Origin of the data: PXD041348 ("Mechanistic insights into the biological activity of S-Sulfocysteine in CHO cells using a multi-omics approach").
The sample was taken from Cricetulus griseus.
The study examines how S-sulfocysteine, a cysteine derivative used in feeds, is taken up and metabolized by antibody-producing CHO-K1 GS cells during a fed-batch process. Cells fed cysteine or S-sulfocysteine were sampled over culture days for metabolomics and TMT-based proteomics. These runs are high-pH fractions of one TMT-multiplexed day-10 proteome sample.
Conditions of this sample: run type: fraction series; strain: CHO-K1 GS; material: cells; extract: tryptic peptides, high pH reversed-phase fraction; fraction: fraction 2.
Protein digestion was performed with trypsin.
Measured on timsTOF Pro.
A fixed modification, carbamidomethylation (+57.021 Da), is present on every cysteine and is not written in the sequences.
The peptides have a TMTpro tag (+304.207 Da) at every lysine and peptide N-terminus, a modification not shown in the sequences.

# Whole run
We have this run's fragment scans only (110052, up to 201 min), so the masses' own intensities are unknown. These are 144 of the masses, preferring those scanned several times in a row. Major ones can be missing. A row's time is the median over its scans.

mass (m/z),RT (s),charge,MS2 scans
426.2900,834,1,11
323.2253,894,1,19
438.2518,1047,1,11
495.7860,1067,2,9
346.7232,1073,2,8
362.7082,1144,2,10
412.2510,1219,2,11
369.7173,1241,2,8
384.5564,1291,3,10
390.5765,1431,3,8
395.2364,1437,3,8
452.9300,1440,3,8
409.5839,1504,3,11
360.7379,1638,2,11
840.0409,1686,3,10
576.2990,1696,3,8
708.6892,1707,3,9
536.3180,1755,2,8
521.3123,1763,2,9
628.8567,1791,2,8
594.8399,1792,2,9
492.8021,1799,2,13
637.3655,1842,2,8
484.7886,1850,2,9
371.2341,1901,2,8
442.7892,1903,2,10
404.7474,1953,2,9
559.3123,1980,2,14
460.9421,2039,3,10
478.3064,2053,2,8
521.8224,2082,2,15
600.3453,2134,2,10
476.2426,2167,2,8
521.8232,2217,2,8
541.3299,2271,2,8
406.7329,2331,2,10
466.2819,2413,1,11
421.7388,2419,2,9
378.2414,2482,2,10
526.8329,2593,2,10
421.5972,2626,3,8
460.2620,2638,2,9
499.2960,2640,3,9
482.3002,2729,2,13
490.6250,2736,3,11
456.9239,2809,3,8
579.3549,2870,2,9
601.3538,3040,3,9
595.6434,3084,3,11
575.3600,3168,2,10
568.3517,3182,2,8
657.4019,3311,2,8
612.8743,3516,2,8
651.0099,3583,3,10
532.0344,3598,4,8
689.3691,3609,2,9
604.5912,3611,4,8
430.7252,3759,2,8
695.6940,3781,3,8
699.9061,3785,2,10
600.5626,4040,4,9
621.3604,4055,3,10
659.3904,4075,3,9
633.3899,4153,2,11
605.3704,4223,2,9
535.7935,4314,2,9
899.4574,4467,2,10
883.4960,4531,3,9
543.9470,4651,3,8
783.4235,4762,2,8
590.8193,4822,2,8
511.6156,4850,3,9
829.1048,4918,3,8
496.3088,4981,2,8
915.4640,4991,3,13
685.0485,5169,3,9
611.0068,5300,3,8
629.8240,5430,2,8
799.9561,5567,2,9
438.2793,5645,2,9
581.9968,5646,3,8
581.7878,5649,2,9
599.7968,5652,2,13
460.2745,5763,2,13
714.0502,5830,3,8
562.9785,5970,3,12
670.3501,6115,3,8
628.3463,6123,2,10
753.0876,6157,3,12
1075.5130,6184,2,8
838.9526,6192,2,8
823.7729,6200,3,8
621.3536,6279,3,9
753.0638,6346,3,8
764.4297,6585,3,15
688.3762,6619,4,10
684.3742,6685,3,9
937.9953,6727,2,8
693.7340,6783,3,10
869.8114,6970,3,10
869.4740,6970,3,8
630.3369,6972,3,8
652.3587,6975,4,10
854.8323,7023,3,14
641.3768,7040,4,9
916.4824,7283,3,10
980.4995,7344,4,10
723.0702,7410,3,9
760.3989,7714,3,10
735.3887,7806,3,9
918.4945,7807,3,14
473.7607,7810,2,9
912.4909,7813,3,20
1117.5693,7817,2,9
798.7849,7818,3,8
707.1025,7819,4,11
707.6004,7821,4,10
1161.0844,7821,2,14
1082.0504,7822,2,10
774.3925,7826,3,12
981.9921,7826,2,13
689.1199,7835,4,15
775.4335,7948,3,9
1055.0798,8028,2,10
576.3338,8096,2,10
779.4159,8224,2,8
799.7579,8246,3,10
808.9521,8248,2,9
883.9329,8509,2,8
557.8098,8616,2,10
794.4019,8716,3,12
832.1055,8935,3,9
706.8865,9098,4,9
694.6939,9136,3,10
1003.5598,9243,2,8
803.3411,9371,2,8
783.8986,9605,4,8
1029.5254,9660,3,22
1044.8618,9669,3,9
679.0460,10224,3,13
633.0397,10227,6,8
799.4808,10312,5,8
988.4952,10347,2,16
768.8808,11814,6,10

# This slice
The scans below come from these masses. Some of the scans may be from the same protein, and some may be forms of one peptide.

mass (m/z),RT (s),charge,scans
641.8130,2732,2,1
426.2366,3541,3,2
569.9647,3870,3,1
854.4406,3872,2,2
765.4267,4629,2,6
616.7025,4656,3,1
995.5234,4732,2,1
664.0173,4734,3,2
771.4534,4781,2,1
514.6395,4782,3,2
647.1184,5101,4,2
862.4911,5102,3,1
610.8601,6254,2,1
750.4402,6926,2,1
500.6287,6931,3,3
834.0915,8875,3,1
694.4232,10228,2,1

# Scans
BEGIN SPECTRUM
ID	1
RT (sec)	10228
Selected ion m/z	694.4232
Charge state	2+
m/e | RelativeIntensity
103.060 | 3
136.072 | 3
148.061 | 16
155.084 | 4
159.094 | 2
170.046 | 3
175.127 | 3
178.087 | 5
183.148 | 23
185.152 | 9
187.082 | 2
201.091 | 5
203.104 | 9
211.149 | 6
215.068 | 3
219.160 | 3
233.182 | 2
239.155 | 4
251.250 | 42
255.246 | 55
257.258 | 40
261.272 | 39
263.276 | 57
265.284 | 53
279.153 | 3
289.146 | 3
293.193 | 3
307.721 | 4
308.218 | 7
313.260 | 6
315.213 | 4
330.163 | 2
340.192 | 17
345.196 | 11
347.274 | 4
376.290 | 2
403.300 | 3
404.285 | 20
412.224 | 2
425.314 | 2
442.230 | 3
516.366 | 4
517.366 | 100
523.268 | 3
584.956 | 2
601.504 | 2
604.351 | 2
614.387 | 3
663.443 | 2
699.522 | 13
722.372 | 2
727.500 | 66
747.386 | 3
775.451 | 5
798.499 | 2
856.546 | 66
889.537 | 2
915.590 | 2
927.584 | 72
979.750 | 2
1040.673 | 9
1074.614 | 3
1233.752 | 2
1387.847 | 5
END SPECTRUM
Assignments: 148.061 y1 +E; 404.285 b1 +V; 517.366 b2 +L; 727.500 b4 +PL; 856.546 b5 +E; 927.584 b6 +A; 1040.673 b7 +L; 330.163 y3-H2O; 376.290 a1
Candidates, best first:
1. VLPLEALVTE (0.99)
Source protein: Stalled ribosome sensor GCN1 (Gcn1, A0A8C2LJ24)

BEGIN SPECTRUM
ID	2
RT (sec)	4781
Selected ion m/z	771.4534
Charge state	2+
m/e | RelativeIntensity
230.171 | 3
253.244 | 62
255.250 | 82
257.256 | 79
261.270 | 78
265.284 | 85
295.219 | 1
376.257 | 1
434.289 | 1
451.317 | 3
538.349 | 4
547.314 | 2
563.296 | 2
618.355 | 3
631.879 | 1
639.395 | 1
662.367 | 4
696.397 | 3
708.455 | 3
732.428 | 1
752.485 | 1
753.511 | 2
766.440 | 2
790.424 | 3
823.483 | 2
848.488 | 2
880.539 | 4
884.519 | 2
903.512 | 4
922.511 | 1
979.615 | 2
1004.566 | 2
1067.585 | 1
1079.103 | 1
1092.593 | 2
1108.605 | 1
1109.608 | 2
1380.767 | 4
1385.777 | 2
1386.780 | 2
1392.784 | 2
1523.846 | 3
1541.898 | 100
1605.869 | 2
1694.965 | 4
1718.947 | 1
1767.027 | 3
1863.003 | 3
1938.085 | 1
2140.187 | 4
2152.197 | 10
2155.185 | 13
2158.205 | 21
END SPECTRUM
Assignments: 451.317 y1 +K; 538.349 y2 +S; 639.395 y3 +T; 752.485 y4 +L; 880.539 y5 +Q; 979.615 y6 +V; 563.296 b2 +EE; 662.367 b3 +V; 790.424 b4 +Q; 903.512 b5 +L; 1004.566 b6 +T; 434.289 y1-NH3; 1541.898 precursor
Candidates, best first:
1. EEVQLTSK (0.90)
Source protein: Stalled ribosome sensor GCN1 (Gcn1, A0A8C2LJ24)
Another precursor seems to contribute: AGNAPKDEVDSAVK (3+, m/z 771.78): 547.314 b3; 618.355 b4; 708.455 y4; 823.483 y5; 1605.869 b10; 1863.003 b13; 1938.085 y13

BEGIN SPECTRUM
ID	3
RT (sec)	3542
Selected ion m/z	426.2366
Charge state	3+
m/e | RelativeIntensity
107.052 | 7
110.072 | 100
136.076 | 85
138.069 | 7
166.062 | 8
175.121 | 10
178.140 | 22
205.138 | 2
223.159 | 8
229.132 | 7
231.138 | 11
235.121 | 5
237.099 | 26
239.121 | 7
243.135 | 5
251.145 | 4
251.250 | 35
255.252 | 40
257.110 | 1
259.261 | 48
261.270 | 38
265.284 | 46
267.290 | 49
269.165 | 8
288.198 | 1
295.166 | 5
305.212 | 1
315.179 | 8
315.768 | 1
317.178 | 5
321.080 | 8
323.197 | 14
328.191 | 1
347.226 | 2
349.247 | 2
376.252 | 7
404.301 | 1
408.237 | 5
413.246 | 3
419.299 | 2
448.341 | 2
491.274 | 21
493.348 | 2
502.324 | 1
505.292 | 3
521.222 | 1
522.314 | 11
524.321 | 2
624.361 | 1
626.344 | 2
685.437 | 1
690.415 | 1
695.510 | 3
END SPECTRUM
Assignments: 175.121 y1 +R; 288.198 y2 +L; 522.314 y4 +PH; 376.252 b1 +A; 491.274 b2 +D; 408.237 y3-NH3; 505.292 y4-NH3; 626.344 a3; 110.072 immonium H; 136.076 immonium Y; 305.212 cleaved tag
Candidates, best first:
1. ADYTPHLR (0.95)
Source protein: Stalled ribosome sensor GCN1 (Gcn1, A0A8C2LJ24)

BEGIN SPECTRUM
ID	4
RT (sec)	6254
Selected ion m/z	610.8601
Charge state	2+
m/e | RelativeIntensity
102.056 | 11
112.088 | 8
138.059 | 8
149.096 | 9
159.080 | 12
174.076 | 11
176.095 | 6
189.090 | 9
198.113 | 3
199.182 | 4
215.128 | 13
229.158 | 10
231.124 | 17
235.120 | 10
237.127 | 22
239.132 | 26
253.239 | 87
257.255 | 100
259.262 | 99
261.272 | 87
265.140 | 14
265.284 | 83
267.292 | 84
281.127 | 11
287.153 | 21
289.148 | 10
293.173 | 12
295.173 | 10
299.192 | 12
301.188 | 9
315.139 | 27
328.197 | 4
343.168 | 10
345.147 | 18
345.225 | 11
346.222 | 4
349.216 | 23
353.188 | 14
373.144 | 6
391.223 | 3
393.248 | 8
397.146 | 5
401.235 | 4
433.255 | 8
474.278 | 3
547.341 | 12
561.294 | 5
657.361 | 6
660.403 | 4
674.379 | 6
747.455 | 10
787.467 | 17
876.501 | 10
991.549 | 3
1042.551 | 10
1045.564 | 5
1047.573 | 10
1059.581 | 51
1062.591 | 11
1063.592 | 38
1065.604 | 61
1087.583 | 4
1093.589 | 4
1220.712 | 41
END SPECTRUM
Assignments: 345.225 y3 +LGR; 561.294 y5 +SE; 674.379 y6 +L; 787.467 y7 +I; 547.341 b2 +EI; 747.455 b4 +LS; 876.501 b5 +E; 328.197 y3-NH3; 657.361 y6-NH3; 1220.712 precursor; 102.056 immonium E; 112.088 immonium R-NH3
Candidates, best first:
1. EILSELGR (0.75)
Source protein: Stalled ribosome sensor GCN1 (Gcn1, A0A8C2LJ24), if the peptide is right

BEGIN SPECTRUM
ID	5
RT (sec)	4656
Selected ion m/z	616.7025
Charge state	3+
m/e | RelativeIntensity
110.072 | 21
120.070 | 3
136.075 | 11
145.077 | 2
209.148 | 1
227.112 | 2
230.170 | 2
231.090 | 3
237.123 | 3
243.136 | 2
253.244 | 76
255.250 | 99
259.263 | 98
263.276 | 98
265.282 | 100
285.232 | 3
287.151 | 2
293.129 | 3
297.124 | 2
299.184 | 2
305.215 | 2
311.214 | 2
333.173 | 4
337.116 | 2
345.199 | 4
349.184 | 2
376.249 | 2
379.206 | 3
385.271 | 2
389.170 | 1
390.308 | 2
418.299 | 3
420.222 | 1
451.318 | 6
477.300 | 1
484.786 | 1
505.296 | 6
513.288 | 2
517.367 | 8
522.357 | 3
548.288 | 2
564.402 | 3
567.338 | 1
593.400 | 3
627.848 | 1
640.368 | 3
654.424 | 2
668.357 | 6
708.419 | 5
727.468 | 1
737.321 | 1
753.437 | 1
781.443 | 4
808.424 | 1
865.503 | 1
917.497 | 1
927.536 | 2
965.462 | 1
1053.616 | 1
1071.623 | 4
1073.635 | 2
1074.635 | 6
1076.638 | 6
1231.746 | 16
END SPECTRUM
Assignments: 451.318 y1 +K; 522.357 y2 +A; 593.400 y3 +A; 708.419 y4 +D; 418.299 b1 +L; 517.367 b2 +V; 654.424 b3 +H; 484.786 b6(2+) +GQE; 513.288 b7(2+) +G; 390.308 a1; 110.072 immonium H; 305.215 cleaved tag
Candidates, best first:
1. LVHGQEGLDAAK at M+2 (0.85)
Source protein: Tyrosine--tRNA ligase (Yars2, A0A8C2MSX7)

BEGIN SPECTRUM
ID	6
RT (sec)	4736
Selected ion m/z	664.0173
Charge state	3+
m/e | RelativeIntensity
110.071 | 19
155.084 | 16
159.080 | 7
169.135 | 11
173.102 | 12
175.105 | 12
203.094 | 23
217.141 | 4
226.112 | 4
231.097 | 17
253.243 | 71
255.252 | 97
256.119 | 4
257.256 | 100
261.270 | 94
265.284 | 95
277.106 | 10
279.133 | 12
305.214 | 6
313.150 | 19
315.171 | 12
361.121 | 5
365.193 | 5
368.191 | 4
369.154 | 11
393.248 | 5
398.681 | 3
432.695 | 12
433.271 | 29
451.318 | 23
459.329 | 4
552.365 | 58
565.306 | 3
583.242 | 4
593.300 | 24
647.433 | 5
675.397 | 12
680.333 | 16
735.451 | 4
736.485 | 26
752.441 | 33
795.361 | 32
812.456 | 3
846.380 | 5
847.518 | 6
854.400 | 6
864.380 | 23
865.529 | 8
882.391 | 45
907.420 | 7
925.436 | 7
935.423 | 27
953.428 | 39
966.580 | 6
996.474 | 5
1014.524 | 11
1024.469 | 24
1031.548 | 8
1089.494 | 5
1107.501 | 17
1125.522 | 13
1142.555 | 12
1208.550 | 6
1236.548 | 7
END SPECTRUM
Assignments: 451.318 y1 +K; 552.365 y2 +T; 736.485 y4 +AL; 865.529 y5 +E; 966.580 y6 +T; 433.271 b1 +Q; 593.300 b2 +C; 680.333 b3 +S; 795.361 b4 +D; 882.391 b5 +S; 953.428 b6 +A; 1024.469 b7 +A; 1125.522 b8 +T; 647.433 y3-H2O; 847.518 y5-H2O; 864.380 b5-H2O; 935.423 b6-H2O; 1107.501 b8-H2O; 1236.548 b9-H2O; 565.306 a2; 854.400 a5; 925.436 a6; 996.474 a7; 305.214 cleaved tag
Candidates, best first:
1. QCSDSAATEALTK (0.99)
Source protein: Stalled ribosome sensor GCN1 (Gcn1, A0A8C2LJ24)

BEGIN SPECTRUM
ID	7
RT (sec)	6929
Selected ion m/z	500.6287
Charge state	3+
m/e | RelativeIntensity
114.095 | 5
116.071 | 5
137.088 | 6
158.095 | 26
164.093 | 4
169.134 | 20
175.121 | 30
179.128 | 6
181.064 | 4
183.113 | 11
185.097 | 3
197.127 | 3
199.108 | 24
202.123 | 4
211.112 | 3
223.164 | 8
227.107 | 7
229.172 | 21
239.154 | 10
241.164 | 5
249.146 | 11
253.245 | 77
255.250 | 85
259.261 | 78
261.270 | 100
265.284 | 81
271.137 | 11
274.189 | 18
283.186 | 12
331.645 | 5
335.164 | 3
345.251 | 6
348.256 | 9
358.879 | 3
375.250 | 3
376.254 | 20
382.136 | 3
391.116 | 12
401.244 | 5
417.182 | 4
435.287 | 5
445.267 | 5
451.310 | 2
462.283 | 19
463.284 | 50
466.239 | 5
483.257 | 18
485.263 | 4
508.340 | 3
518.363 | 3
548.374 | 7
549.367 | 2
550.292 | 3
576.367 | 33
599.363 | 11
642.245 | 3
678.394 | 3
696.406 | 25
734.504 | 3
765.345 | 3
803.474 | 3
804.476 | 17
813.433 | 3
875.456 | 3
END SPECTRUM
Assignments: 175.121 y1 +R; 274.189 y2 +V; 599.363 y5 +VPE; 696.406 y6 +P; 376.254 b1 +A; 463.284 b2 +S; 576.367 b3 +L; 804.476 b5 +LD; 158.095 y1-NH3; 483.257 y4-NH3; 678.394 y6-H2O; 445.267 b2-H2O; 348.256 a1; 435.287 a2; 548.374 a3
Candidates, best first:
1. ASLLDPVPEVR (0.99)
Source protein: Stalled ribosome sensor GCN1 (Gcn1, A0A8C2LJ24)

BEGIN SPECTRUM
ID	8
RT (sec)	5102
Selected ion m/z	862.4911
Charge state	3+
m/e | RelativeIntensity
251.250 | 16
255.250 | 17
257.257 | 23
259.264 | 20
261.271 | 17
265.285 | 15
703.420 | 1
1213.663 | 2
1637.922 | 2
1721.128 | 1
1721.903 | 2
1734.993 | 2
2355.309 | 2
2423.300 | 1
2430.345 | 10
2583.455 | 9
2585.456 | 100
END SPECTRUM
Assignments: 1637.922 y9; 703.420 b4; 1734.993 b11; 2585.456 precursor
Candidates, best first:
1. EGVLTGSPEQKEEAAK (0.60)
Source protein: Stalled ribosome sensor GCN1 (Gcn1, A0A8C2LJ24), if the peptide is right

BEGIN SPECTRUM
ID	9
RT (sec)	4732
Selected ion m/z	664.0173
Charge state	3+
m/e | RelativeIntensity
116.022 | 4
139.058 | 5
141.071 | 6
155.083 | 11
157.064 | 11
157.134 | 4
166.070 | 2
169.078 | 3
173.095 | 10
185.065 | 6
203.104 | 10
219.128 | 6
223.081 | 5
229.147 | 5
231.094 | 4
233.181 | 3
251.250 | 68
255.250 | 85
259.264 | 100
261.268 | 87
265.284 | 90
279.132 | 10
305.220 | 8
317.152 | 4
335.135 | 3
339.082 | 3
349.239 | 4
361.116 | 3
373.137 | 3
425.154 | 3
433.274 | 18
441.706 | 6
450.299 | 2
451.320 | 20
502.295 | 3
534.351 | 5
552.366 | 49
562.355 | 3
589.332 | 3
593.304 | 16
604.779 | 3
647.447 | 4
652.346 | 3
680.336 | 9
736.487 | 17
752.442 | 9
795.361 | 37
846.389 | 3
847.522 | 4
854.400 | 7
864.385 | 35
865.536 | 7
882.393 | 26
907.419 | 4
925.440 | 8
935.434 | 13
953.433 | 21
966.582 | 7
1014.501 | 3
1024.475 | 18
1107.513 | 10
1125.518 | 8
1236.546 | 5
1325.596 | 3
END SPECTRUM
The same precursor as scan 6 and at about the same time. Recurring here: scan 6's b6, b7, b8, y1, y2, y4, y5 and y6.
Assignments: 451.320 y1 +K; 552.366 y2 +T; 736.487 y4 +AL; 865.536 y5 +E; 966.582 y6 +T; 433.274 b1 +Q; 593.304 b2 +C; 680.336 b3 +S; 795.361 b4 +D; 882.393 b5 +S; 953.433 b6 +A; 1024.475 b7 +A; 1125.518 b8 +T; 1325.596 b10 +EA; 534.351 y2-H2O; 647.447 y3-H2O; 847.522 y5-H2O; 864.385 b5-H2O; 935.434 b6-H2O; 1107.513 b8-H2O; 1236.546 b9-H2O; 652.346 a3; 854.400 a5; 925.440 a6
Candidates, best first:
1. QCSDSAATEALTK (0.99)
Source protein: Stalled ribosome sensor GCN1 (Gcn1, A0A8C2LJ24)

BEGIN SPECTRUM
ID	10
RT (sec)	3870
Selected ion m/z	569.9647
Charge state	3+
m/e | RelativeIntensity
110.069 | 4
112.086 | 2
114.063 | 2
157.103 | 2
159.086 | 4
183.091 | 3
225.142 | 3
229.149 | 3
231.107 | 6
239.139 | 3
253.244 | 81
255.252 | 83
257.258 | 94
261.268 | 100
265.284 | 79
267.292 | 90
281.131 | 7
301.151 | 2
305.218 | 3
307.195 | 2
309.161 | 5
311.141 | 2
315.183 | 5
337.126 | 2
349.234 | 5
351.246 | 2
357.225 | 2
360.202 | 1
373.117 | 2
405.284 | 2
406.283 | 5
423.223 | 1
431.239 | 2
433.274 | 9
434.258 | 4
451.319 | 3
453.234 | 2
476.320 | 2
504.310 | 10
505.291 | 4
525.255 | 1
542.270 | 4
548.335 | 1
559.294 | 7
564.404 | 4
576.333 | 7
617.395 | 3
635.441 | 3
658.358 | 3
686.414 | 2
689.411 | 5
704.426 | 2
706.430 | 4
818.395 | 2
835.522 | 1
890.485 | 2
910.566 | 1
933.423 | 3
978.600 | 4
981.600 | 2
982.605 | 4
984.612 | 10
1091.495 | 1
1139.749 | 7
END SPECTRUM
Assignments: 360.202 y3 +NAR; 431.239 y4 +A; 559.294 y5 +Q; 658.358 y6 +V; 818.395 y7 +C; 933.423 y8 +D; 1091.495 y10 +SA; 433.274 b1 +Q; 504.310 b2 +A; 617.395 b3 +L; 704.426 b4 +S; 890.485 b6 +AD; 542.270 y5-NH3; 686.414 b4-H2O; 405.284 a1; 476.320 a2; 112.086 immonium R-NH3
Candidates, best first:
1. QALSADCVQANAR (0.90)
Source protein: Tyrosine--tRNA ligase (Yars2, A0A8C2MSX7)

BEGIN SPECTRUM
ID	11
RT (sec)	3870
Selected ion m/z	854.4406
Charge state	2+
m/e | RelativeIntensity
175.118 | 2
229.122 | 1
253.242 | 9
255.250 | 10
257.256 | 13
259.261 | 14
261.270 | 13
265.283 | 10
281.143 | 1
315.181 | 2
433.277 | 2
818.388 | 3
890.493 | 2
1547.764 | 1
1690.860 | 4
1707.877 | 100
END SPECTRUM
Same neutral mass as scan 10, at another charge and at about the same time. The peaks in common include scan 10's b1, b6 and y7.
Assignments: 175.118 y1 +R; 818.388 y7; 433.277 b1 +Q; 890.493 b6; 1707.877 precursor
Candidates, best first:
1. QALSADCVQANAR (0.90)
Source protein: Tyrosine--tRNA ligase (Yars2, A0A8C2MSX7)

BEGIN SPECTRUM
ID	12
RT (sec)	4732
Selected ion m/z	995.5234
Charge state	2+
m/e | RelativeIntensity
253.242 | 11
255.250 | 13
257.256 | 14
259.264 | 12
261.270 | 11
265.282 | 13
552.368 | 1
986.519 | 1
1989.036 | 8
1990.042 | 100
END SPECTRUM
Assignments: 552.368 y2 +TK; 986.519 precursor-H2O(2+); 1990.042 precursor
Candidates, best first:
1. QCSDSAATEALTK (0.60)
Source protein: Stalled ribosome sensor GCN1 (Gcn1, A0A8C2LJ24), if the peptide is right

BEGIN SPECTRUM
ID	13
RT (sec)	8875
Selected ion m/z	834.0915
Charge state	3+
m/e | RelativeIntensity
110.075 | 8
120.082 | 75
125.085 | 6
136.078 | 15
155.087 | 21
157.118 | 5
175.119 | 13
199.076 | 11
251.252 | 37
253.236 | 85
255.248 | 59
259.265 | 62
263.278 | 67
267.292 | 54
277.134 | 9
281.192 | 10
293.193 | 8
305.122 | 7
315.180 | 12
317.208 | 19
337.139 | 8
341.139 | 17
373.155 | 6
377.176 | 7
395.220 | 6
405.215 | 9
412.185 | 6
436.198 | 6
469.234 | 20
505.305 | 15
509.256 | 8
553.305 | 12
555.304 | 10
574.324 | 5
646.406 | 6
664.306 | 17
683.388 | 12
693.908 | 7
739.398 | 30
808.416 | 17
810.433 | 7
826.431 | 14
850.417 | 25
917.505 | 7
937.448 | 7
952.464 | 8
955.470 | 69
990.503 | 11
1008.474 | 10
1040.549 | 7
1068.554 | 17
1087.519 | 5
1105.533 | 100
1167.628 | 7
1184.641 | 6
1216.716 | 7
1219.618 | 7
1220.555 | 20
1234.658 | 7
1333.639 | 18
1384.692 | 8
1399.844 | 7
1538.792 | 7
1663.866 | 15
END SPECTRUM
Assignments: 175.119 y1 +R; 436.198 y3 +TC; 664.306 y5 +ID; 850.417 y7 +SV; 1008.474 y9 +GT; 1105.533 y10 +P; 1220.555 y11 +D; 1333.639 y12 +L; 739.398 b4; 826.431 b5 +S; 955.470 b6 +E; 1068.554 b7 +L; 1167.628 b8 +V; 1087.519 y10-H2O; 574.324 b3-H2O; 808.416 b5-H2O; 937.448 b6-H2O; 120.082 immonium F
Candidates, best first:
1. EASFSELVLDPGTSVIDTCR (0.99)
Source protein: Tyrosine--tRNA ligase (Yars2, A0A8C2MSX7)

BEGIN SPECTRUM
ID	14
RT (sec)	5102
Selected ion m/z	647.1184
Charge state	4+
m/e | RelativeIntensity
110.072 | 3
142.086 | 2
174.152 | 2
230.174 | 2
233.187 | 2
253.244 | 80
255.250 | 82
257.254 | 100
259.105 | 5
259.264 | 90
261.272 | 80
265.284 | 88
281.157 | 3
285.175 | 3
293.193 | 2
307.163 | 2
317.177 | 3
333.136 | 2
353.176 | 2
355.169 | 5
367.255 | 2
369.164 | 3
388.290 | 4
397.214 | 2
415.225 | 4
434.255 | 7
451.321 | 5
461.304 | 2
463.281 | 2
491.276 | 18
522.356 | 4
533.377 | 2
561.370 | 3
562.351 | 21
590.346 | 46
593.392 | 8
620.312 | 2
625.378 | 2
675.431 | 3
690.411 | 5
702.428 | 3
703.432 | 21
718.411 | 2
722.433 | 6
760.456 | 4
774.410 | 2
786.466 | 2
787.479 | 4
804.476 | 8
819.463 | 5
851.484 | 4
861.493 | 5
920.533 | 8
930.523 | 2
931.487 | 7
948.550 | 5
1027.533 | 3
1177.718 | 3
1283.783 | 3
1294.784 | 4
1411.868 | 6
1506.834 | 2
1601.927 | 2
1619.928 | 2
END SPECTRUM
Assignments: 451.321 y1 +K; 522.356 y2 +A; 593.392 y3 +A; 722.433 y4 +E; 851.484 y5 +E; 1283.783 y6 +K; 819.463 y9(2+) +PEQ; 434.255 b1 +E; 491.276 b2 +G; 590.346 b3 +V; 703.432 b4 +L; 804.476 b5 +T; 861.493 b6 +G; 948.550 b7 +S; 1619.928 y9-H2O; 786.466 b5-H2O; 930.523 b7-H2O; 463.281 a2; 562.351 a3; 675.431 a4; 920.533 a7; 690.411 internal-EQK
Candidates, best first:
1. EGVLTGSPEQKEEAAK (0.99)
Source protein: Stalled ribosome sensor GCN1 (Gcn1, A0A8C2LJ24)

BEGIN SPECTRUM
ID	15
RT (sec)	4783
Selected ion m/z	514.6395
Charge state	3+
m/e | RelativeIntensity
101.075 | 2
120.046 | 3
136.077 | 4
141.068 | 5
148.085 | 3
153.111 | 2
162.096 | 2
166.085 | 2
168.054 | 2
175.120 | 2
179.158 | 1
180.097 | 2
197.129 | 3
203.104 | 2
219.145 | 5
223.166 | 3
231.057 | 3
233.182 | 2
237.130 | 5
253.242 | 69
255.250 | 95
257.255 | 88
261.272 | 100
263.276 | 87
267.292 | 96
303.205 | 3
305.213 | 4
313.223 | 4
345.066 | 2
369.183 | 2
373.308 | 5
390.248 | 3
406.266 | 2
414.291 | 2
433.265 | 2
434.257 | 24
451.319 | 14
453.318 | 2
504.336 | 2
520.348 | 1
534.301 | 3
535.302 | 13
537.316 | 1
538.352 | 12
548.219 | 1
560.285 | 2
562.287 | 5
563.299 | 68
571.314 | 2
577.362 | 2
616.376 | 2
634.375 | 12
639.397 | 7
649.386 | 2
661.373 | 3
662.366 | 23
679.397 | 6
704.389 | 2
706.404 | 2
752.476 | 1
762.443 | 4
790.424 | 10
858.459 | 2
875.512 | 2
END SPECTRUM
The same neutral mass as scan 2, at another charge and at about the same time. Shared peaks include scan 2's b2, b3, b4, y1, y2, y3 and y4.
Assignments: 451.319 y1 +K; 538.352 y2 +S; 639.397 y3 +T; 752.476 y4 +L; 434.257 b1 +E; 563.299 b2 +E; 662.366 b3 +V; 790.424 b4 +Q; 406.266 a1; 535.302 a2; 634.375 a3; 305.213 cleaved tag
Candidates, best first:
1. EEVQLTSK (0.99)
Source protein: Stalled ribosome sensor GCN1 (Gcn1, A0A8C2LJ24)

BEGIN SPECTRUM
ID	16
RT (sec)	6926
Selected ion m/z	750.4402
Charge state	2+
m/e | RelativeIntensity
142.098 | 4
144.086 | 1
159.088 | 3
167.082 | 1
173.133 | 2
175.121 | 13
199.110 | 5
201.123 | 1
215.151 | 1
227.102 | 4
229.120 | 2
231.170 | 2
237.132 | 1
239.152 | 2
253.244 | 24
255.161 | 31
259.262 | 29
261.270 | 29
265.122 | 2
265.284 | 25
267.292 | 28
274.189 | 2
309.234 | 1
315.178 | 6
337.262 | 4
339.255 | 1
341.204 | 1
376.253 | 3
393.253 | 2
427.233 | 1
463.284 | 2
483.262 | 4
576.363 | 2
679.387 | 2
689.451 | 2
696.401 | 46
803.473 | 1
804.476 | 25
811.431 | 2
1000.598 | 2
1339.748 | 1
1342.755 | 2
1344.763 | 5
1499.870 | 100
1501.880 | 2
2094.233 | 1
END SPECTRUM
Same neutral mass as scan 7, at another charge and at about the same time. Shared peaks include scan 7's b1, b2, b3, b5, y1, y2 and y6.
Assignments: 175.121 y1 +R; 274.189 y2 +V; 696.401 y6; 811.431 y7 +D; 376.253 b1 +A; 463.284 b2 +S; 576.363 b3 +L; 689.451 b4 +L; 804.476 b5 +D; 1000.598 b7 +PV; 483.262 y4-NH3; 679.387 y6-NH3; 1499.870 precursor
Candidates, best first:
1. ASLLDPVPEVR (0.99)
Source protein: Stalled ribosome sensor GCN1 (Gcn1, A0A8C2LJ24)

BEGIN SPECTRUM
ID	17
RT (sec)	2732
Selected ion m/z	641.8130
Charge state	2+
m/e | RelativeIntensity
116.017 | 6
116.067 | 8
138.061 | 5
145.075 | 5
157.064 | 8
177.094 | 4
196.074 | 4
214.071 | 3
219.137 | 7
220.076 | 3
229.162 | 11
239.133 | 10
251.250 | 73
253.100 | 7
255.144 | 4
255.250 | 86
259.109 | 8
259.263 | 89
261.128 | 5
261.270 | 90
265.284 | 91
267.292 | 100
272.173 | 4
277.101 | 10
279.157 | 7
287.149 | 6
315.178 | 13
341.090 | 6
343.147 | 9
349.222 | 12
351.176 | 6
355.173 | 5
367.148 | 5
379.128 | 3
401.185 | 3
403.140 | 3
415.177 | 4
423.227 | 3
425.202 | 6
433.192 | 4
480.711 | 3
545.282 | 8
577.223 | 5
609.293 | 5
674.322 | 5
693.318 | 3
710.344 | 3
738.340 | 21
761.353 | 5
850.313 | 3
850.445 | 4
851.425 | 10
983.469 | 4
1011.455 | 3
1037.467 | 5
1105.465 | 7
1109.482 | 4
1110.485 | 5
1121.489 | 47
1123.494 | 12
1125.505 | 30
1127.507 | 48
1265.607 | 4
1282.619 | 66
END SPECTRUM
Assignments: 272.173 y2 +PR; 545.282 y4 +IC; 674.322 y5 +E; 761.353 y6 +S; 609.293 b3 +GCS; 738.340 b4 +E; 851.425 b5 +I; 1011.455 b6 +C; 255.144 y2-NH3; 415.177 y3-NH3; 710.344 a4; 1282.619 precursor
Candidates, best first:
1. GCSEICPR (0.90)
Source protein: Lymphocyte antigen 6E-like protein (H671_2g7139, A0A061IIT9)

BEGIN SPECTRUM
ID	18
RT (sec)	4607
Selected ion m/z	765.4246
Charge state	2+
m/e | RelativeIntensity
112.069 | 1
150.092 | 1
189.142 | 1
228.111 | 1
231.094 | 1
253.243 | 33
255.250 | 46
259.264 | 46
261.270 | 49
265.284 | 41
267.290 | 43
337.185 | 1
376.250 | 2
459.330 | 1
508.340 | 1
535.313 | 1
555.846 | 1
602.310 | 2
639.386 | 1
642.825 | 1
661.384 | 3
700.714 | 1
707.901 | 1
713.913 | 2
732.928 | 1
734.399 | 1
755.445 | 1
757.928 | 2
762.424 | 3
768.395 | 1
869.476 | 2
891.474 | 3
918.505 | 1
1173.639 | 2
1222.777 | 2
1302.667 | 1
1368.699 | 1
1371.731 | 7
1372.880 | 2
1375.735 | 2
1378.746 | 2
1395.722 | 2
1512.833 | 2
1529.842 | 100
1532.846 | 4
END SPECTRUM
Assignments: 508.340 y2 +GK; 639.386 y3 +M; 869.476 y5 +TE; 376.250 b1 +A; 661.384 b4 +GEV; 762.424 b5 +T; 891.474 b6 +E; 1529.842 precursor
Candidates, best first:
1. AGEVTEMGK (0.60)
Source protein: Stalled ribosome sensor GCN1 (Gcn1, A0A8C2LJ24), if the peptide is right

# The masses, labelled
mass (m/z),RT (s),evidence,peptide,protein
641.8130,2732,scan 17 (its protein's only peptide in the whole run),GCSEICPR,Lymphocyte antigen 6E-like protein (A0A061IIT9) (rests on one peptide)
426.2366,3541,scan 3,ADYTPHLR,Gcn1
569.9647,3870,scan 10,QALSADCVQANAR,Yars2
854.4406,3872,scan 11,QALSADCVQANAR,Yars2
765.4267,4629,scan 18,AGEVTEMGK (uncertain),"Gcn1, if the peptide is right"
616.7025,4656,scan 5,LVHGQEGLDAAK at M+2,Yars2
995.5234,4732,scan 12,QCSDSAATEALTK (uncertain),"Gcn1, if the peptide is right"
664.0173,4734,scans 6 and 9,QCSDSAATEALTK,Gcn1
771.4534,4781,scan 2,EEVQLTSK,Gcn1
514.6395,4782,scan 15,EEVQLTSK,Gcn1
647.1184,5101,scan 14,EGVLTGSPEQKEEAAK,Gcn1
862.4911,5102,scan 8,EGVLTGSPEQKEEAAK (uncertain),"Gcn1, if the peptide is right"
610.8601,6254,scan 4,EILSELGR (uncertain),"Gcn1, if the peptide is right"
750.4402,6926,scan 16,ASLLDPVPEVR,Gcn1
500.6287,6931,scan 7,ASLLDPVPEVR,Gcn1
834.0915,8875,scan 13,EASFSELVLDPGTSVIDTCR,Yars2
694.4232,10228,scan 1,VLPLEALVTE,Gcn1

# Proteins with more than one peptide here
- Scans 1, 2, 3, 6, 7, 9, 14, 15 and 16: 6 peptides of Stalled ribosome sensor GCN1 (Gcn1, A0A8C2LJ24). These scans cover residues 328-340, 617-626, 822-829, 1665-1675, 2185-2192 and 2271-2286 of its 2672 residues. Scans 4, 8, 12 and 18 may belong here too.
- Scans 5, 10, 11 and 13: 3 peptides of Tyrosine--tRNA ligase (Yars2, A0A8C2MSX7). These scans cover residues 125-137, 351-362 and 390-409 of its 472 residues.